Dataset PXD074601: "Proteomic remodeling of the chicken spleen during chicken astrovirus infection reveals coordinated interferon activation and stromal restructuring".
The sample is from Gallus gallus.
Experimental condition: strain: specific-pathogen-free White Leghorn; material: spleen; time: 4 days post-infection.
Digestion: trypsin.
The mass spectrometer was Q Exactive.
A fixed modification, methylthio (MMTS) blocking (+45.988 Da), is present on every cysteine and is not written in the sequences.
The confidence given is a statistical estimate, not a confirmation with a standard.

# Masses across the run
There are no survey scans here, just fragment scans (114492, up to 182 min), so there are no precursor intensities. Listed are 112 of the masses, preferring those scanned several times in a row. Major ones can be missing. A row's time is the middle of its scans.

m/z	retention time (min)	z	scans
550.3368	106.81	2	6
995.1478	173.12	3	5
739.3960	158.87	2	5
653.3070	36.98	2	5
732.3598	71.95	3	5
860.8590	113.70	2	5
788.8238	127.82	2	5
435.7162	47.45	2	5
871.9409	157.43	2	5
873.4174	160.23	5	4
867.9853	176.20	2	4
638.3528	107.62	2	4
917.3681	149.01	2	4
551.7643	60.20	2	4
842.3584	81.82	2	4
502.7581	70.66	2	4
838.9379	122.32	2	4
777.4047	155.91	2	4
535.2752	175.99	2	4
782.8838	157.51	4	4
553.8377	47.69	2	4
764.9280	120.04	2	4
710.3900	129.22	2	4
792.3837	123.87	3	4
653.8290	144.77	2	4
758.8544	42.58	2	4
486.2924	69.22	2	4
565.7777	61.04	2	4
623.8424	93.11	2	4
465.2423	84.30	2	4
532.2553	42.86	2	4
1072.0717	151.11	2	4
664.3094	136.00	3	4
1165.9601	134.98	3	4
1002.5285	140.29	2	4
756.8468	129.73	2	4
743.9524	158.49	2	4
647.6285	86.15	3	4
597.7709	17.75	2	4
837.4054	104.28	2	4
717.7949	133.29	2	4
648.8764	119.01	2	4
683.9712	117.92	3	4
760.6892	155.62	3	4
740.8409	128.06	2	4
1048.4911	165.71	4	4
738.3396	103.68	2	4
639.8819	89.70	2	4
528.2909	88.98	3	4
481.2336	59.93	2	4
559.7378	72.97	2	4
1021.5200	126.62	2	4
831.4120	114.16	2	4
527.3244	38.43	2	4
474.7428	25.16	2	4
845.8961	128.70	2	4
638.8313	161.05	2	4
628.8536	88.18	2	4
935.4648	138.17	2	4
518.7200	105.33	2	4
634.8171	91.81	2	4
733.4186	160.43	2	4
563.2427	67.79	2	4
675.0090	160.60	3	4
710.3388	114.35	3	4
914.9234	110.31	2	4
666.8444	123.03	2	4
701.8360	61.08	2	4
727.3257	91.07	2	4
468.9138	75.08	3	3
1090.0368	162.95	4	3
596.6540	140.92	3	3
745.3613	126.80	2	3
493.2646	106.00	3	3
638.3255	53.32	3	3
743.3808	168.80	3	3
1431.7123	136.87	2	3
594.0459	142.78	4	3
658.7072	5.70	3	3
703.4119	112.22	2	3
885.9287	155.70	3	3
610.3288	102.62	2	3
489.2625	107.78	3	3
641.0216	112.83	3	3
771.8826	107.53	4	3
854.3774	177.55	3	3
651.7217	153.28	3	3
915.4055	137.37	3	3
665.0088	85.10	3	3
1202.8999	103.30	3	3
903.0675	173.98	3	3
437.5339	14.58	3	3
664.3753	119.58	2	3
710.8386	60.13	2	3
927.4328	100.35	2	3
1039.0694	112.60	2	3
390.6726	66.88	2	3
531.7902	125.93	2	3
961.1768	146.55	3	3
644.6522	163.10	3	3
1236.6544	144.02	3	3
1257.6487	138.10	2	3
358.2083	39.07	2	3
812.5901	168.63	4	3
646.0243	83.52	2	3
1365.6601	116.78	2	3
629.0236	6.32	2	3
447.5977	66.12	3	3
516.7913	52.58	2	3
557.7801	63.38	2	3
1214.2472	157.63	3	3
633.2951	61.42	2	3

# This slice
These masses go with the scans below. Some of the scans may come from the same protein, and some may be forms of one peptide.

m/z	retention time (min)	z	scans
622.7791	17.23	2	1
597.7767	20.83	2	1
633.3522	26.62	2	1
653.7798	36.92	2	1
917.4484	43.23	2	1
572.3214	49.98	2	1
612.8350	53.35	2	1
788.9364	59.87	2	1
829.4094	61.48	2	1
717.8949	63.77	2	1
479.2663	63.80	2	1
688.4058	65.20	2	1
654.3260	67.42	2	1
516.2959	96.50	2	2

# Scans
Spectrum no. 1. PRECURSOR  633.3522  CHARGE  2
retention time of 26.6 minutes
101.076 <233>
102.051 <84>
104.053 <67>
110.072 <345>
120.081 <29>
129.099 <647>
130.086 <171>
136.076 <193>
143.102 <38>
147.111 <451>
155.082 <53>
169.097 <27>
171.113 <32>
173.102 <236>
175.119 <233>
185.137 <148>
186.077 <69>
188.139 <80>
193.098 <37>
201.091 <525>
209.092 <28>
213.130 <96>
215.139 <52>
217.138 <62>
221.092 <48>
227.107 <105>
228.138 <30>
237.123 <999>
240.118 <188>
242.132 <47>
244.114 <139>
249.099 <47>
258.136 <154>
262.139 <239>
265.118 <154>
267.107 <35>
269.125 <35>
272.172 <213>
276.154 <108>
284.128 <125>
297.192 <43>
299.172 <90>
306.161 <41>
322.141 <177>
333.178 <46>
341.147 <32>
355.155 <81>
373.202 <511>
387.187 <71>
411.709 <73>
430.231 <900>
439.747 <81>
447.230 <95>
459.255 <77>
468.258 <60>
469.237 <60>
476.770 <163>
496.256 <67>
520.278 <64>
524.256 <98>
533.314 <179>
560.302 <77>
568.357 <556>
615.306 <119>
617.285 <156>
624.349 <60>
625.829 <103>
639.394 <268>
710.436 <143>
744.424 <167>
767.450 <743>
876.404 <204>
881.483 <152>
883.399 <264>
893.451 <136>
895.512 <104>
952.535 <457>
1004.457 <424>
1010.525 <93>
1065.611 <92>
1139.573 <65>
Proposed peptides:
1) AELGQGAAPAKPR, 99%
From: Translation initiation factor eIF2B subunit delta (EIF2B4, A0A8V0Y022)
Marked peaks:
| m/z | ion |
|---|---|
| 767.450 | y(8) |
| 568.357 | y(5) |
| 952.535 | y(10) |
| 639.394 | y(6) |
| 175.119 | y(1) |
| 272.172 | y(2) |
| 533.314 | y(11)++ |
| 476.770 | y(10)++ |
| 710.436 | y(7) |
| 895.512 | y(9) |
| 1065.611 | y(11) |
| 299.172 | int LGQ |
| 439.747 | y(9)-NH3++ |
| 468.258 | y(10)-NH3++ |
| 624.349 | precursor-H2O++ |
| 297.192 | int PAK |

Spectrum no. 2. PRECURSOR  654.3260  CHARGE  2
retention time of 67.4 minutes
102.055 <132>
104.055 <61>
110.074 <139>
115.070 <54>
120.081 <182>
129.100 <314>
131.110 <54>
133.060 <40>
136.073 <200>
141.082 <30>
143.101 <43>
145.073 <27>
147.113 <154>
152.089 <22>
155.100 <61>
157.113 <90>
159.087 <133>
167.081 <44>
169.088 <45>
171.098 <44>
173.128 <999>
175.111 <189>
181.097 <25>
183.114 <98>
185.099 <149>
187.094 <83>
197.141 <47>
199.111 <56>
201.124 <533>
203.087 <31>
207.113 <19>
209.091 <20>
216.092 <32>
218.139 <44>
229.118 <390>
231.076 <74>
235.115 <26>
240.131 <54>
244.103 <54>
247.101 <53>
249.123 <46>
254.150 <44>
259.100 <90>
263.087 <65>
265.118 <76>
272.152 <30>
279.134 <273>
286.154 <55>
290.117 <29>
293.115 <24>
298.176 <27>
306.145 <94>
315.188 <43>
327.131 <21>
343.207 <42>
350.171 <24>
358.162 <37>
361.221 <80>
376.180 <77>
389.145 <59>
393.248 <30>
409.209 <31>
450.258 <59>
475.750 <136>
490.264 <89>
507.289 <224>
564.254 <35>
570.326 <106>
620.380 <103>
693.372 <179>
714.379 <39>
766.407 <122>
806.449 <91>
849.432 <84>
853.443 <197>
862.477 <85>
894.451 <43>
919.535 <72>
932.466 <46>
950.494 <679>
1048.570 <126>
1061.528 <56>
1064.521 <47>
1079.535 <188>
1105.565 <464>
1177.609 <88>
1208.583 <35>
Proposed peptides:
1) VEEPSIYESVR, 99%
From: Dual adaptor of phosphotyrosine and 3-phosphoinositides (DAPP1, A0A8V0XQC7)
Marked peaks:
| m/z | ion |
|---|---|
| 950.494 | y(8) |
| 201.124 | a(2) |
| 229.118 | b(2) |
| 136.073 | imm. Y |
| 853.443 | y(7) |
| 1079.535 | y(9) |
| 475.750 | y(8)++ |
| 102.055 | imm. E |
| 766.407 | y(6) |
| 490.264 | y(4) |
| 361.221 | y(3) |
| 1061.528 | y(9)-H2O |
| 343.207 | y(3)-H2O |
| 358.162 | b(3) |
| 1208.583 | y(10) |
| 298.176 | int PSI |

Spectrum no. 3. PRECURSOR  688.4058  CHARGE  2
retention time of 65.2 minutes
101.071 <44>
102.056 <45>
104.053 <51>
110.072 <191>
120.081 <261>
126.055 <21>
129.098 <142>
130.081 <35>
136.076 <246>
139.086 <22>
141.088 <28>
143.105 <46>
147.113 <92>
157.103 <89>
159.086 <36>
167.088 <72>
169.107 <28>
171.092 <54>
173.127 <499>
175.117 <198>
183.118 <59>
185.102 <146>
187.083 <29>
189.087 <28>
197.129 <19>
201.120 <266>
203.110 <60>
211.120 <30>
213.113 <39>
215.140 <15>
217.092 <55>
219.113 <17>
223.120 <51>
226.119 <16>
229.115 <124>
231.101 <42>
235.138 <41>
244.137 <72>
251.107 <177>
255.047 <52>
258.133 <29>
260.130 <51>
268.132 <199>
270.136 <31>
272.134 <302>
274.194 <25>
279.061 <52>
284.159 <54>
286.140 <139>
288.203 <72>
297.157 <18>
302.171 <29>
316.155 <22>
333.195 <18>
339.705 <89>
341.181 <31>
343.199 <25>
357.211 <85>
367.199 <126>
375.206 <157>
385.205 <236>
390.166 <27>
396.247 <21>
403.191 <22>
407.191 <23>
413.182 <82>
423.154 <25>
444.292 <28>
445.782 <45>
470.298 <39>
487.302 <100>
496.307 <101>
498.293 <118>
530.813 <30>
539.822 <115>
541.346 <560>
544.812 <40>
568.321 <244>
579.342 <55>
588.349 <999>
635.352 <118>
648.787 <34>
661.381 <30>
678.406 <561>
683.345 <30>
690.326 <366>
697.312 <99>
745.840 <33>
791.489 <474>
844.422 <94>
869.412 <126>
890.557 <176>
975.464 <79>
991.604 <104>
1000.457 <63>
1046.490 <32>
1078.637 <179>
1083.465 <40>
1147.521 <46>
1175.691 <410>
Proposed peptides:
1) SIPSTVIHPAVVR, 99%
From: Translation initiation factor eIF2B subunit delta (EIF2B4, A0A8V0Y022)
Marked peaks:
| m/z | ion |
|---|---|
| 588.349 | y(11)++ |
| 678.406 | y(6) |
| 541.346 | y(5) |
| 173.127 | a(2) |
| 791.489 | y(7) |
| 1175.691 | y(11) |
| 385.205 | b(4) |
| 175.117 | y(1) |
| 110.072 | imm. H |
| 1078.637 | y(10) |
| 890.557 | y(8) |
| 286.140 | int PST |
| 367.199 | b(4)-H2O |
| 498.293 | int PSTVI |
| 635.352 | int PSTVIH |
| 539.822 | y(10)++ |
| 991.604 | y(9) |
| 496.307 | y(9)++ |
| 487.302 | y(9)-H2O++ |
| 339.705 | y(6)++ |
| 357.211 | a(4) |
| 579.342 | y(11)-H2O++ |
| 445.782 | y(8)++ |
| 661.381 | y(6)-NH3 |
| 530.813 | y(10)-H2O++ |
| 189.087 | int ST |
| 444.292 | y(4) |
| 396.247 | y(7)++ |

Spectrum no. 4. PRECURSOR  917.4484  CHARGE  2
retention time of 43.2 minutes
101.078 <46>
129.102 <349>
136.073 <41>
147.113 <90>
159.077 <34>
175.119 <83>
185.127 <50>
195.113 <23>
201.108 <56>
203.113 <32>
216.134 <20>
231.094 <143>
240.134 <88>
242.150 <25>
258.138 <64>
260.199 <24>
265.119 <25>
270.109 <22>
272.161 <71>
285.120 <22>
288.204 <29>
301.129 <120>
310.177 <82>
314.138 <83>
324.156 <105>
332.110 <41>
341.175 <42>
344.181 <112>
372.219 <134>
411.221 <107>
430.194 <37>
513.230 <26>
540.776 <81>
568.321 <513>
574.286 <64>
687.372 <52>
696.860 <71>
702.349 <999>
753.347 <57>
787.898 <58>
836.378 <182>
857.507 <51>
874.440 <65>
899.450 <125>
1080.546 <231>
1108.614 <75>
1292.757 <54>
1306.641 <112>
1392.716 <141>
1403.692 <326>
Proposed peptides:
1) GTAAEPPEPGTAADPAQPR as its M+1 isotope, 85%
From: Translation initiation factor eIF2B subunit delta (EIF2B4, A0A8V0Y022)
Marked peaks:
| m/z | ion |
|---|---|
| 702.349 | y(14)++ |
| 568.321 | y(5) |
| 1403.692 | y(14) |
| 1080.546 | y(11) |
| 1306.641 | y(13) |
| 324.156 | int EPP |
| 175.119 | y(1) |
| 540.776 | y(11)++ |
| 753.347 | b(8) |
| 430.194 | b(5) |
| 159.077 | b(2) |
| 513.230 | int PGTAAD |
| 195.113 | int PP |

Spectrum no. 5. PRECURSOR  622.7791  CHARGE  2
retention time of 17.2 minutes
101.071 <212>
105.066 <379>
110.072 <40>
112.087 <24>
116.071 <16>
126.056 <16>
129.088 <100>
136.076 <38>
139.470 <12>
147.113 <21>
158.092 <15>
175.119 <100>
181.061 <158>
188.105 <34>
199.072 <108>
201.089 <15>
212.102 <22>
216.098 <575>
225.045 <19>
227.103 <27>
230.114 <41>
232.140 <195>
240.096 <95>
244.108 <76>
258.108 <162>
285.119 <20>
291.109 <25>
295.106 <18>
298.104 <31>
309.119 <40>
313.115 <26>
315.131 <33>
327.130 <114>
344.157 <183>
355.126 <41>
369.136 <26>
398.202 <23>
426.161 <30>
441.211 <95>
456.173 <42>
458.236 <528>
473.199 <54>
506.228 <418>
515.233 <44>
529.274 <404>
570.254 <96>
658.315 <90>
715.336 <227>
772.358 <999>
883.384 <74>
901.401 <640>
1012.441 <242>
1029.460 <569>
Proposed peptides:
1) SQQEGGEAPEGR, 99%
From: KN motif and ankyrin repeat domains 3 (KANK3, A0A8V1AIP0)
Marked peaks:
| m/z | ion |
|---|---|
| 772.358 | y(8) |
| 901.401 | y(9) |
| 216.098 | b(2) |
| 1029.460 | y(10) |
| 458.236 | y(4) |
| 506.228 | y(10)-H2O++ |
| 529.274 | y(5) |
| 1012.441 | y(10)-NH3 |
| 715.336 | y(7) |
| 101.071 | imm. Q |
| 232.140 | y(2) |
| 344.157 | b(3) |
| 258.108 | int QE |
| 327.130 | b(3)-NH3 |
| 199.072 | b(2)-NH3 |
| 175.119 | y(1) |
| 570.254 | y(11)-H2O++ |
| 441.211 | y(4)-NH3 |
| 240.096 | int QE-H2O |
| 658.315 | y(6) |
| 883.384 | y(9)-H2O |
| 473.199 | b(4) |
| 515.233 | y(10)++ |
| 456.173 | b(4)-NH3 |
| 230.114 | int QE-CO |
| 188.105 | a(2) |
| 315.131 | int QEG |
| 227.103 | int PE |
| 112.087 | imm. R-NH3 |
| 158.092 | y(1)-NH3 |
| 201.089 | int EA |

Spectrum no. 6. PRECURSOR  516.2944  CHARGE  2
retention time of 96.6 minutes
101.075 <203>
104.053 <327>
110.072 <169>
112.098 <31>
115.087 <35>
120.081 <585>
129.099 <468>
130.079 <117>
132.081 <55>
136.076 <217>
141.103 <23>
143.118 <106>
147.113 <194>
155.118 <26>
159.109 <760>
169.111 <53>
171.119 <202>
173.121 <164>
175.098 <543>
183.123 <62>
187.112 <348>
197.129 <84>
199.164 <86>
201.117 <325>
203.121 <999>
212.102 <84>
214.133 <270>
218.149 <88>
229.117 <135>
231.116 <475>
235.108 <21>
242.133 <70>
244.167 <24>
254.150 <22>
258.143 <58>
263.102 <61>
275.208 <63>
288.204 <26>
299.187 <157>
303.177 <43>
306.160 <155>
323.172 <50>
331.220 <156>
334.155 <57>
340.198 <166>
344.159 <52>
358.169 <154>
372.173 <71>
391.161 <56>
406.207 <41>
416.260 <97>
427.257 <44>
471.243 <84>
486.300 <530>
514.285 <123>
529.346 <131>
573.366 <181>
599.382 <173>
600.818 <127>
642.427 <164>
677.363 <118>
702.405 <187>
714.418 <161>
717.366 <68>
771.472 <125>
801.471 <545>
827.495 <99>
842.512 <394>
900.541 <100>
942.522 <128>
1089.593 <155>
Proposed peptides:
1) MVVEELLAK, 99%
From: Serine/threonine-protein phosphatase 6 regulatory ankyrin repeat subunit B (ANKRD44, Q5F478)
Marked peaks:
| m/z | ion |
|---|---|
| 203.121 | a(2) |
| 801.471 | y(7) |
| 231.116 | b(2) |
| 104.053 | imm. M |
| 147.113 | y(1) |
| 702.405 | y(6) |
| 573.366 | y(5) |
| 900.541 | y(8) |
| 218.149 | y(2) |
| 471.243 | int VEEL |
| 427.257 | int ELLA |

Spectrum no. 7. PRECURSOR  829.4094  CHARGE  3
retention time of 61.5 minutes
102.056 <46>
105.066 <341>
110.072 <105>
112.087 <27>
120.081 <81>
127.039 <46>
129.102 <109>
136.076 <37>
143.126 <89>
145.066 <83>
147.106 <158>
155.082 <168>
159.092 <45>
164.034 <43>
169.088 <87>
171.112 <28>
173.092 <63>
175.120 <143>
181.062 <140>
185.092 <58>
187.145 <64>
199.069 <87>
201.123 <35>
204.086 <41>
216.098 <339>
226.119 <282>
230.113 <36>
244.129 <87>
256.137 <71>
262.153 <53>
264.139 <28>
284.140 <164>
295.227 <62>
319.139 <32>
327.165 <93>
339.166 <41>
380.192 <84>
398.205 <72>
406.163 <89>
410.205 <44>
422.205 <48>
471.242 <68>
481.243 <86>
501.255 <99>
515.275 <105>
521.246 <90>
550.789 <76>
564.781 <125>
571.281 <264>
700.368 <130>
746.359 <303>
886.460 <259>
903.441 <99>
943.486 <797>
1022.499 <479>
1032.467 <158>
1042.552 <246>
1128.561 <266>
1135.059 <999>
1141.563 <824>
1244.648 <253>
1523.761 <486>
Proposed peptides:
1) SQPGAPSQAHPWVPAGSEGQPGSVR as its M+2 isotope, 85%
From: KN motif and ankyrin repeat domains 3 (KANK3, A0A8V1AIP0)
Marked peaks:
| m/z | ion |
|---|---|
| 1135.059 | y(23)++ |
| 1141.563 | y(12) |
| 1523.761 | y(15) |
| 1022.499 | y(20)++ |
| 216.098 | b(2) |
| 226.119 | int QP |
| 571.281 | y(12)++ |
| 155.082 | int PG |
| 284.140 | int PW |
| 175.120 | y(1) |
| 700.368 | y(7) |
| 110.072 | imm. H |
| 521.246 | b(11)-NH3++ |
| 244.129 | int GSV |
| 199.069 | b(2)-NH3 |
| 185.092 | int PS |
| 102.056 | imm. E |
| 159.092 | imm. W |
| 410.205 | int PGAPS |
| 112.087 | imm. R-NH3 |

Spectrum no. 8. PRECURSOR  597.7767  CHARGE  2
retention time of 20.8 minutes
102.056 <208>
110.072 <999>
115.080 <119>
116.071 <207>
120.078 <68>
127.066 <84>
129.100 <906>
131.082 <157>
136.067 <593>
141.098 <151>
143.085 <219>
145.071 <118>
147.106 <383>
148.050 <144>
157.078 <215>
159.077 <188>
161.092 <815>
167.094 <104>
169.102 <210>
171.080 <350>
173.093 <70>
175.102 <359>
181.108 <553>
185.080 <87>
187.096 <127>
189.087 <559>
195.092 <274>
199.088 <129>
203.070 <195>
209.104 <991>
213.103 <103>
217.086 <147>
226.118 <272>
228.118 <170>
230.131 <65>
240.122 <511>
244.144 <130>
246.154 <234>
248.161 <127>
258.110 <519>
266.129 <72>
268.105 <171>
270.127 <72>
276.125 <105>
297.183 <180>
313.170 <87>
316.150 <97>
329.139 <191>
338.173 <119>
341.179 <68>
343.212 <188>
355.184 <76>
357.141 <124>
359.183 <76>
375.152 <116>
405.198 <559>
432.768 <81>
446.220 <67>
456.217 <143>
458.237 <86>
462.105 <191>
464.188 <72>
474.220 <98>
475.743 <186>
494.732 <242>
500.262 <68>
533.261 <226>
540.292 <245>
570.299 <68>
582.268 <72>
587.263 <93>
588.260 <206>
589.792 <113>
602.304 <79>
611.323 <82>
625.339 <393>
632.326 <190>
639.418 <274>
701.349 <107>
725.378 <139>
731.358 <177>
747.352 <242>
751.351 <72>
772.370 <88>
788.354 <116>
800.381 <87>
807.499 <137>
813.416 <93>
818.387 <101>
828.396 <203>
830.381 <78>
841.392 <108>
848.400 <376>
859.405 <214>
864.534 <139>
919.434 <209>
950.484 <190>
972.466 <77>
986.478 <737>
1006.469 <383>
Proposed peptides:
1) TSSATDVQKEE, 99%
From: Serine/threonine-protein phosphatase 6 regulatory ankyrin repeat subunit B (ANKRD44, Q5F478)
Marked peaks:
| m/z | ion |
|---|---|
| 161.092 | a(2) |
| 189.087 | b(2) |
| 405.198 | y(3) |
| 258.110 | b(3)-H2O |
| 1006.469 | y(9) |
| 848.400 | y(7) |
| 747.352 | y(6) |
| 494.732 | y(9)-H2O++ |
| 533.261 | y(4) |
| 919.434 | y(8) |
| 102.056 | imm. E |
| 632.326 | y(5) |
| 375.152 | int SATD |
| 316.150 | int TDV |

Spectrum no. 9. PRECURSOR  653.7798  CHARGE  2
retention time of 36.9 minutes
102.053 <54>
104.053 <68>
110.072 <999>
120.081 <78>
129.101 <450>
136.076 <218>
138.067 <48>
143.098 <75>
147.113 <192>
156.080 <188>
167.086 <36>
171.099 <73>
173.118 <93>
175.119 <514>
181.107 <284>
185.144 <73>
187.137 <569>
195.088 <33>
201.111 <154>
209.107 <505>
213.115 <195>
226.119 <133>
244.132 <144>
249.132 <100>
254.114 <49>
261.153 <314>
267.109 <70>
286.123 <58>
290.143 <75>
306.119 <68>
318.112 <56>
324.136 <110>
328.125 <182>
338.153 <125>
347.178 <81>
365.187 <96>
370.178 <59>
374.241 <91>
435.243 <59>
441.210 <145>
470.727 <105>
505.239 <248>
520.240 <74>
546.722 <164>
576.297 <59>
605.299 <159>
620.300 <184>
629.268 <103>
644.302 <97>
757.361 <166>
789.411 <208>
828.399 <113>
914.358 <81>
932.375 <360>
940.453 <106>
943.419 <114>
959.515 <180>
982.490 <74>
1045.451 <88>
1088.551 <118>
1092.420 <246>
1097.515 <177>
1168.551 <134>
Proposed peptides:
1) TLCDAHTQTDR, 99%
From: Translation initiation factor eIF2B subunit delta (EIF2B4, A0A8V0Y022)
Marked peaks:
| m/z | ion |
|---|---|
| 110.072 | imm. H |
| 175.119 | y(1) |
| 1092.420 | y(9) |
| 620.300 | y(5) |
| 757.361 | y(6) |
| 546.722 | y(9)++ |
| 943.419 | y(8) |
| 828.399 | y(7) |
| 290.143 | y(2) |
| 370.178 | y(6)-H2O++ |
Apparently also in the isolation window: HADGTFTSDINK/2 at m/z 653.31, with y(1) 147.113, y(3) 374.241, y(5) 576.297, b(6) 629.268, b(9) 932.375, y(9) 982.490, y(10) 1097.515, y(11) 1168.551

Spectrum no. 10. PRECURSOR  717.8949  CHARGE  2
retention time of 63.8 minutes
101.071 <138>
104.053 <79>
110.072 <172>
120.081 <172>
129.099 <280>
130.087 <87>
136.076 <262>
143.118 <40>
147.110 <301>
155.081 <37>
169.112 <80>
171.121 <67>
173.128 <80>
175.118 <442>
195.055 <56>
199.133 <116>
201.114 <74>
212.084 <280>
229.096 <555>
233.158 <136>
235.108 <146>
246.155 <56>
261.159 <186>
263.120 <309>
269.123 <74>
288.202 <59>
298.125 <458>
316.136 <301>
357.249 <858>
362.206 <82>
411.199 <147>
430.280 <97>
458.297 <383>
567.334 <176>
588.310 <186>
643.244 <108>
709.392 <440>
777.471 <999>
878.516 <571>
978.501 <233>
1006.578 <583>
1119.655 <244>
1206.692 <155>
Proposed peptides:
1) NNSLQTPLHIAAR, 99%
From: Serine/threonine-protein phosphatase 6 regulatory ankyrin repeat subunit B (ANKRD44, Q5F478)
Marked peaks:
| m/z | ion |
|---|---|
| 777.471 | y(7) |
| 1006.578 | y(9) |
| 878.516 | y(8) |
| 229.096 | b(2) |
| 175.118 | y(1) |
| 1119.655 | y(10) |
| 567.334 | y(5) |
| 110.072 | imm. H |
| 1206.692 | y(11) |
| 411.199 | b(4)-H2O |
| 101.071 | imm. Q |
| 430.280 | y(4) |
| 246.155 | y(2) |

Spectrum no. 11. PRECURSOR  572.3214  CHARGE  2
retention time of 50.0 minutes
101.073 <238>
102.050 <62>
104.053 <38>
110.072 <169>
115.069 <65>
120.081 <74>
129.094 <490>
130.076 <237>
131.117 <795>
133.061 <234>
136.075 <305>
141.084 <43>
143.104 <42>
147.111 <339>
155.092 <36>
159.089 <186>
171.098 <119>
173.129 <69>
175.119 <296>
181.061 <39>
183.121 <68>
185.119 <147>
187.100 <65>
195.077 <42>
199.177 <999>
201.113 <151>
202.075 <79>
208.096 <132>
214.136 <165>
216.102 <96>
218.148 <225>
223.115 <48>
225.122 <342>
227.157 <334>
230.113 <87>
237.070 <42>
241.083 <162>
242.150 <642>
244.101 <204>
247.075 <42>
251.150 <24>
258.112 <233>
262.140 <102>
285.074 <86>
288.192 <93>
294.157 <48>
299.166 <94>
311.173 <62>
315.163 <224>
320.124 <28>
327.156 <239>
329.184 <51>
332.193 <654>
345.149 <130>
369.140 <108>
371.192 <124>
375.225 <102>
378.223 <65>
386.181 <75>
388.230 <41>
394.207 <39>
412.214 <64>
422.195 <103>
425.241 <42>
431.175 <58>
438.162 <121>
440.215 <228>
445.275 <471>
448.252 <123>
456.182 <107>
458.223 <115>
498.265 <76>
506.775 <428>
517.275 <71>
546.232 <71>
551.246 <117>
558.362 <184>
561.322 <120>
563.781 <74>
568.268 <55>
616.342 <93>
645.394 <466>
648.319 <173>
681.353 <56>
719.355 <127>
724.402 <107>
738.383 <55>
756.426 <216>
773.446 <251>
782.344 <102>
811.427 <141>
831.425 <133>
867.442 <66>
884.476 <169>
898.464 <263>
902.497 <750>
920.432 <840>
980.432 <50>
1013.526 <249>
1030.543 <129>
Proposed peptides:
1) IQEQSLINAK, 99%
From: Serine/threonine-protein phosphatase 6 regulatory ankyrin repeat subunit B (ANKRD44, Q5F478)
Marked peaks:
| m/z | ion |
|---|---|
| 902.497 | y(8) |
| 332.193 | y(3) |
| 242.150 | b(2) |
| 445.275 | y(4) |
| 645.394 | y(6) |
| 506.775 | y(9)-H2O++ |
| 225.122 | b(2)-NH3 |
| 147.111 | y(1) |
| 773.446 | y(7) |
| 1013.526 | y(9)-NH3 |
| 218.148 | y(2) |
| 315.163 | y(3)-NH3 |
| 756.426 | y(7)-NH3 |
| 558.362 | y(5) |
| 884.476 | y(8)-H2O |
| 1030.543 | y(9) |
| 371.192 | b(3) |
| 458.223 | int EQSL |
| 378.223 | y(7)-H2O++ |
| 311.173 | int QSL-H2O |
| 681.353 | b(6)-H2O |
| 568.268 | b(5)-H2O |
| 329.184 | int QSL |

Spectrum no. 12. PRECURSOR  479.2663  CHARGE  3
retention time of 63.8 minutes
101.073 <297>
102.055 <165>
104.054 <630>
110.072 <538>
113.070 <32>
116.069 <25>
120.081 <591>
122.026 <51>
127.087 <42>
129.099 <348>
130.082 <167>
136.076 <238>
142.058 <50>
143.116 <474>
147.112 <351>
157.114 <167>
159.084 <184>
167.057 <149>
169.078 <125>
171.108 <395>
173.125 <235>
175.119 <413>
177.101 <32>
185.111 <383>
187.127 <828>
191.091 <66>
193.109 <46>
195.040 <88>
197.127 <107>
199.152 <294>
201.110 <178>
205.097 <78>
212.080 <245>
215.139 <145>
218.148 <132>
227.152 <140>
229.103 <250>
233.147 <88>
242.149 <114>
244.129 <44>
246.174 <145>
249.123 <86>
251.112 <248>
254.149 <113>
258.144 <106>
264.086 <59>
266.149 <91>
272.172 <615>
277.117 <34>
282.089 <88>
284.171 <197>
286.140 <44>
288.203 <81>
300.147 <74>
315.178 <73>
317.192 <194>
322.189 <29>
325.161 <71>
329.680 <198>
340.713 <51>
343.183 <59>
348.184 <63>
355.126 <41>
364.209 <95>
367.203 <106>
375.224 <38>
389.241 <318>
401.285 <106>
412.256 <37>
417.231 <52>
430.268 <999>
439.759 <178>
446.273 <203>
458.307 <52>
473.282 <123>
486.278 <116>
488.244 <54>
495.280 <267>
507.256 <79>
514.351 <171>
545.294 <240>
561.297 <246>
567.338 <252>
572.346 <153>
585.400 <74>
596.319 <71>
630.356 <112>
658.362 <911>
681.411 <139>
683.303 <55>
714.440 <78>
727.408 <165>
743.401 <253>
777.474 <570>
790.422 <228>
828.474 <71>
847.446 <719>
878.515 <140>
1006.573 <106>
Proposed peptides:
1) NNSLQTPLHIAAR as its M+1 isotope, 98%
From: Serine/threonine-protein phosphatase 6 regulatory ankyrin repeat subunit B (ANKRD44, Q5F478)
Marked peaks:
| m/z | ion |
|---|---|
| 777.474 | y(7) |
| 110.072 | imm. H |
| 175.119 | y(1) |
| 389.241 | y(7)++ |
| 495.280 | y(9)-NH3++ |
| 567.338 | y(5) |
| 284.171 | y(5)++ |
| 317.192 | y(3) |
| 439.759 | y(8)++ |
| 878.515 | y(8) |
| 1006.573 | y(9) |
| 340.713 | y(6)++ |

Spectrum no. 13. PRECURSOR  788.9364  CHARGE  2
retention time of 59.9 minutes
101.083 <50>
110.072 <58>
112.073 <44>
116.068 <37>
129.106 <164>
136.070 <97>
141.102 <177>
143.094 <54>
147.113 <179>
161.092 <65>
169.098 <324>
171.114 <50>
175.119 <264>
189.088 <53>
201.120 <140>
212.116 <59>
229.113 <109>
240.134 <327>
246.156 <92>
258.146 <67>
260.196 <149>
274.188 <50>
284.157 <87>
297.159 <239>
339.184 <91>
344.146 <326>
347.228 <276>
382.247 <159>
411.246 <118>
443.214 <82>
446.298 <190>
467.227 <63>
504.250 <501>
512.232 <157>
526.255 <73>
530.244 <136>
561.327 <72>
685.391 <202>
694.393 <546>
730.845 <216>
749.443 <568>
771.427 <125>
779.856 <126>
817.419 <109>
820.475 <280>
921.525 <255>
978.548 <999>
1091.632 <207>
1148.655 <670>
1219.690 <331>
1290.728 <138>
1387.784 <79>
Proposed peptides:
1) STPAAGLGTAPLQHVR as its M+1 isotope, 99%
From: KN motif and ankyrin repeat domains 3 (KANK3, A0A8V1AIP0)
Marked peaks:
| m/z | ion |
|---|---|
| 978.548 | y(9) |
| 1148.655 | y(11) |
| 749.443 | y(6) |
| 694.393 | y(14)++ |
| 1219.690 | y(12) |
| 240.134 | int PAA |
| 169.098 | int PA |
| 820.475 | y(7) |
| 175.119 | y(1) |
| 921.525 | y(8) |
| 1091.632 | y(10) |
| 685.391 | y(14)-H2O++ |
| 141.102 | int PA-CO |
| 1290.728 | y(13) |
| 411.246 | y(3) |
| 1387.784 | y(14) |
| 258.146 | a(3) |
| 161.092 | a(2) |
| 467.227 | b(6)-H2O |
| 110.072 | imm. H |
| 189.088 | b(2) |
| 274.188 | y(2) |
| 171.114 | int GL |

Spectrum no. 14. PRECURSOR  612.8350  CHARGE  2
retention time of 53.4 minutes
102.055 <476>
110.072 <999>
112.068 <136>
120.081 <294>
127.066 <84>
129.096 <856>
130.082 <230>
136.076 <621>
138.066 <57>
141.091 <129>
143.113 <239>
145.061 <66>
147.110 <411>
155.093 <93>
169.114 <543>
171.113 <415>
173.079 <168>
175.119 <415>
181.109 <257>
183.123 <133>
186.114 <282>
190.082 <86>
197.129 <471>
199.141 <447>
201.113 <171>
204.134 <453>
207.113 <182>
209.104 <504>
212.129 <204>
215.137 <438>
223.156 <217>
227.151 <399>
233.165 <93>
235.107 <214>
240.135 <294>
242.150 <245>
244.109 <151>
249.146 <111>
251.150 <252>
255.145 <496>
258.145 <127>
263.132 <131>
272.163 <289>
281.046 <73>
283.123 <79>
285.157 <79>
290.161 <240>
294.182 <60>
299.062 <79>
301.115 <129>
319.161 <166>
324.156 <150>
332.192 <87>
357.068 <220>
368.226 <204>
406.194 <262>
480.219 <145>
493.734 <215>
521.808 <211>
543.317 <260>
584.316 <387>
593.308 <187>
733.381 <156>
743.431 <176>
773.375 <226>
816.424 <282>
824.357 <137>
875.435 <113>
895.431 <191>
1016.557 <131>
Proposed peptides:
1) HAAEALLLSN(deam)GK, 98%
From: Dual adaptor of phosphotyrosine and 3-phosphoinositides (DAPP1, A0A8V0XQC7)
Marked peaks:
| m/z | ion |
|---|---|
| 110.072 | imm. H |
| 209.104 | b(2) |
| 102.055 | imm. E |
| 204.134 | y(2) |
| 147.110 | y(1) |
| 406.194 | y(4) |
| 181.109 | a(2) |
| 593.308 | b(6) |
| 319.161 | y(3) |
| 480.219 | b(5) |
| 1016.557 | y(10) |

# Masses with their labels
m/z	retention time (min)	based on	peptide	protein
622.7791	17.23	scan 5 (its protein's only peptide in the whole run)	SQQEGGEAPEGR	KANK3 (rests on one peptide)
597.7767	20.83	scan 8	TSSATDVQKEE	ANKRD44
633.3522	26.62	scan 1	AELGQGAAPAKPR	EIF2B4
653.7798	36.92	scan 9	TLCDAHTQTDR	EIF2B4
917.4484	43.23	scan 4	GTAAEPPEPGTAADPAQPR as its M+1 isotope	EIF2B4
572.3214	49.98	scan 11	IQEQSLINAK	ANKRD44
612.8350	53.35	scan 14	HAAEALLLSN(deam)GK	DAPP1
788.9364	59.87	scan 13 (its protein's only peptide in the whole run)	STPAAGLGTAPLQHVR as its M+1 isotope	KANK3 (rests on one peptide)
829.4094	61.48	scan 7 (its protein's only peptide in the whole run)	SQPGAPSQAHPWVPAGSEGQPGSVR as its M+2 isotope	KANK3 (rests on one peptide)
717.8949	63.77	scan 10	NNSLQTPLHIAAR	ANKRD44
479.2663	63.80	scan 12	NNSLQTPLHIAAR as its M+1 isotope	ANKRD44
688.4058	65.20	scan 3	SIPSTVIHPAVVR	EIF2B4
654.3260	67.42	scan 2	VEEPSIYESVR	DAPP1
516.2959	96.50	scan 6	MVVEELLAK	ANKRD44

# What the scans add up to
- Scans 1, 3, 4 and 9: 4 peptides of Translation initiation factor eIF2B subunit delta (EIF2B4, A0A8V0Y022). These scans cover residues 272-290, 340-352, 419-431 and 567-577 of its 747 residues.
- Scans 2 and 14: 2 peptides of Dual adaptor of phosphotyrosine and 3-phosphoinositides (DAPP1, A0A8V0XQC7). These scans cover residues 28-39 and 118-128 of its 288 residues.
- Scans 5, 7 and 13: 3 peptides of KN motif and ankyrin repeat domains 3 (KANK3, A0A8V1AIP0). These scans cover residues 167-191, 200-215 and 349-360 of its 1045 residues.
- Scans 6, 8, 10, 11 and 12: 4 peptides of Serine/threonine-protein phosphatase 6 regulatory ankyrin repeat subunit B (ANKRD44, Q5F478). These scans cover residues 926-948, 953-961 and 980-990 of its 990 residues.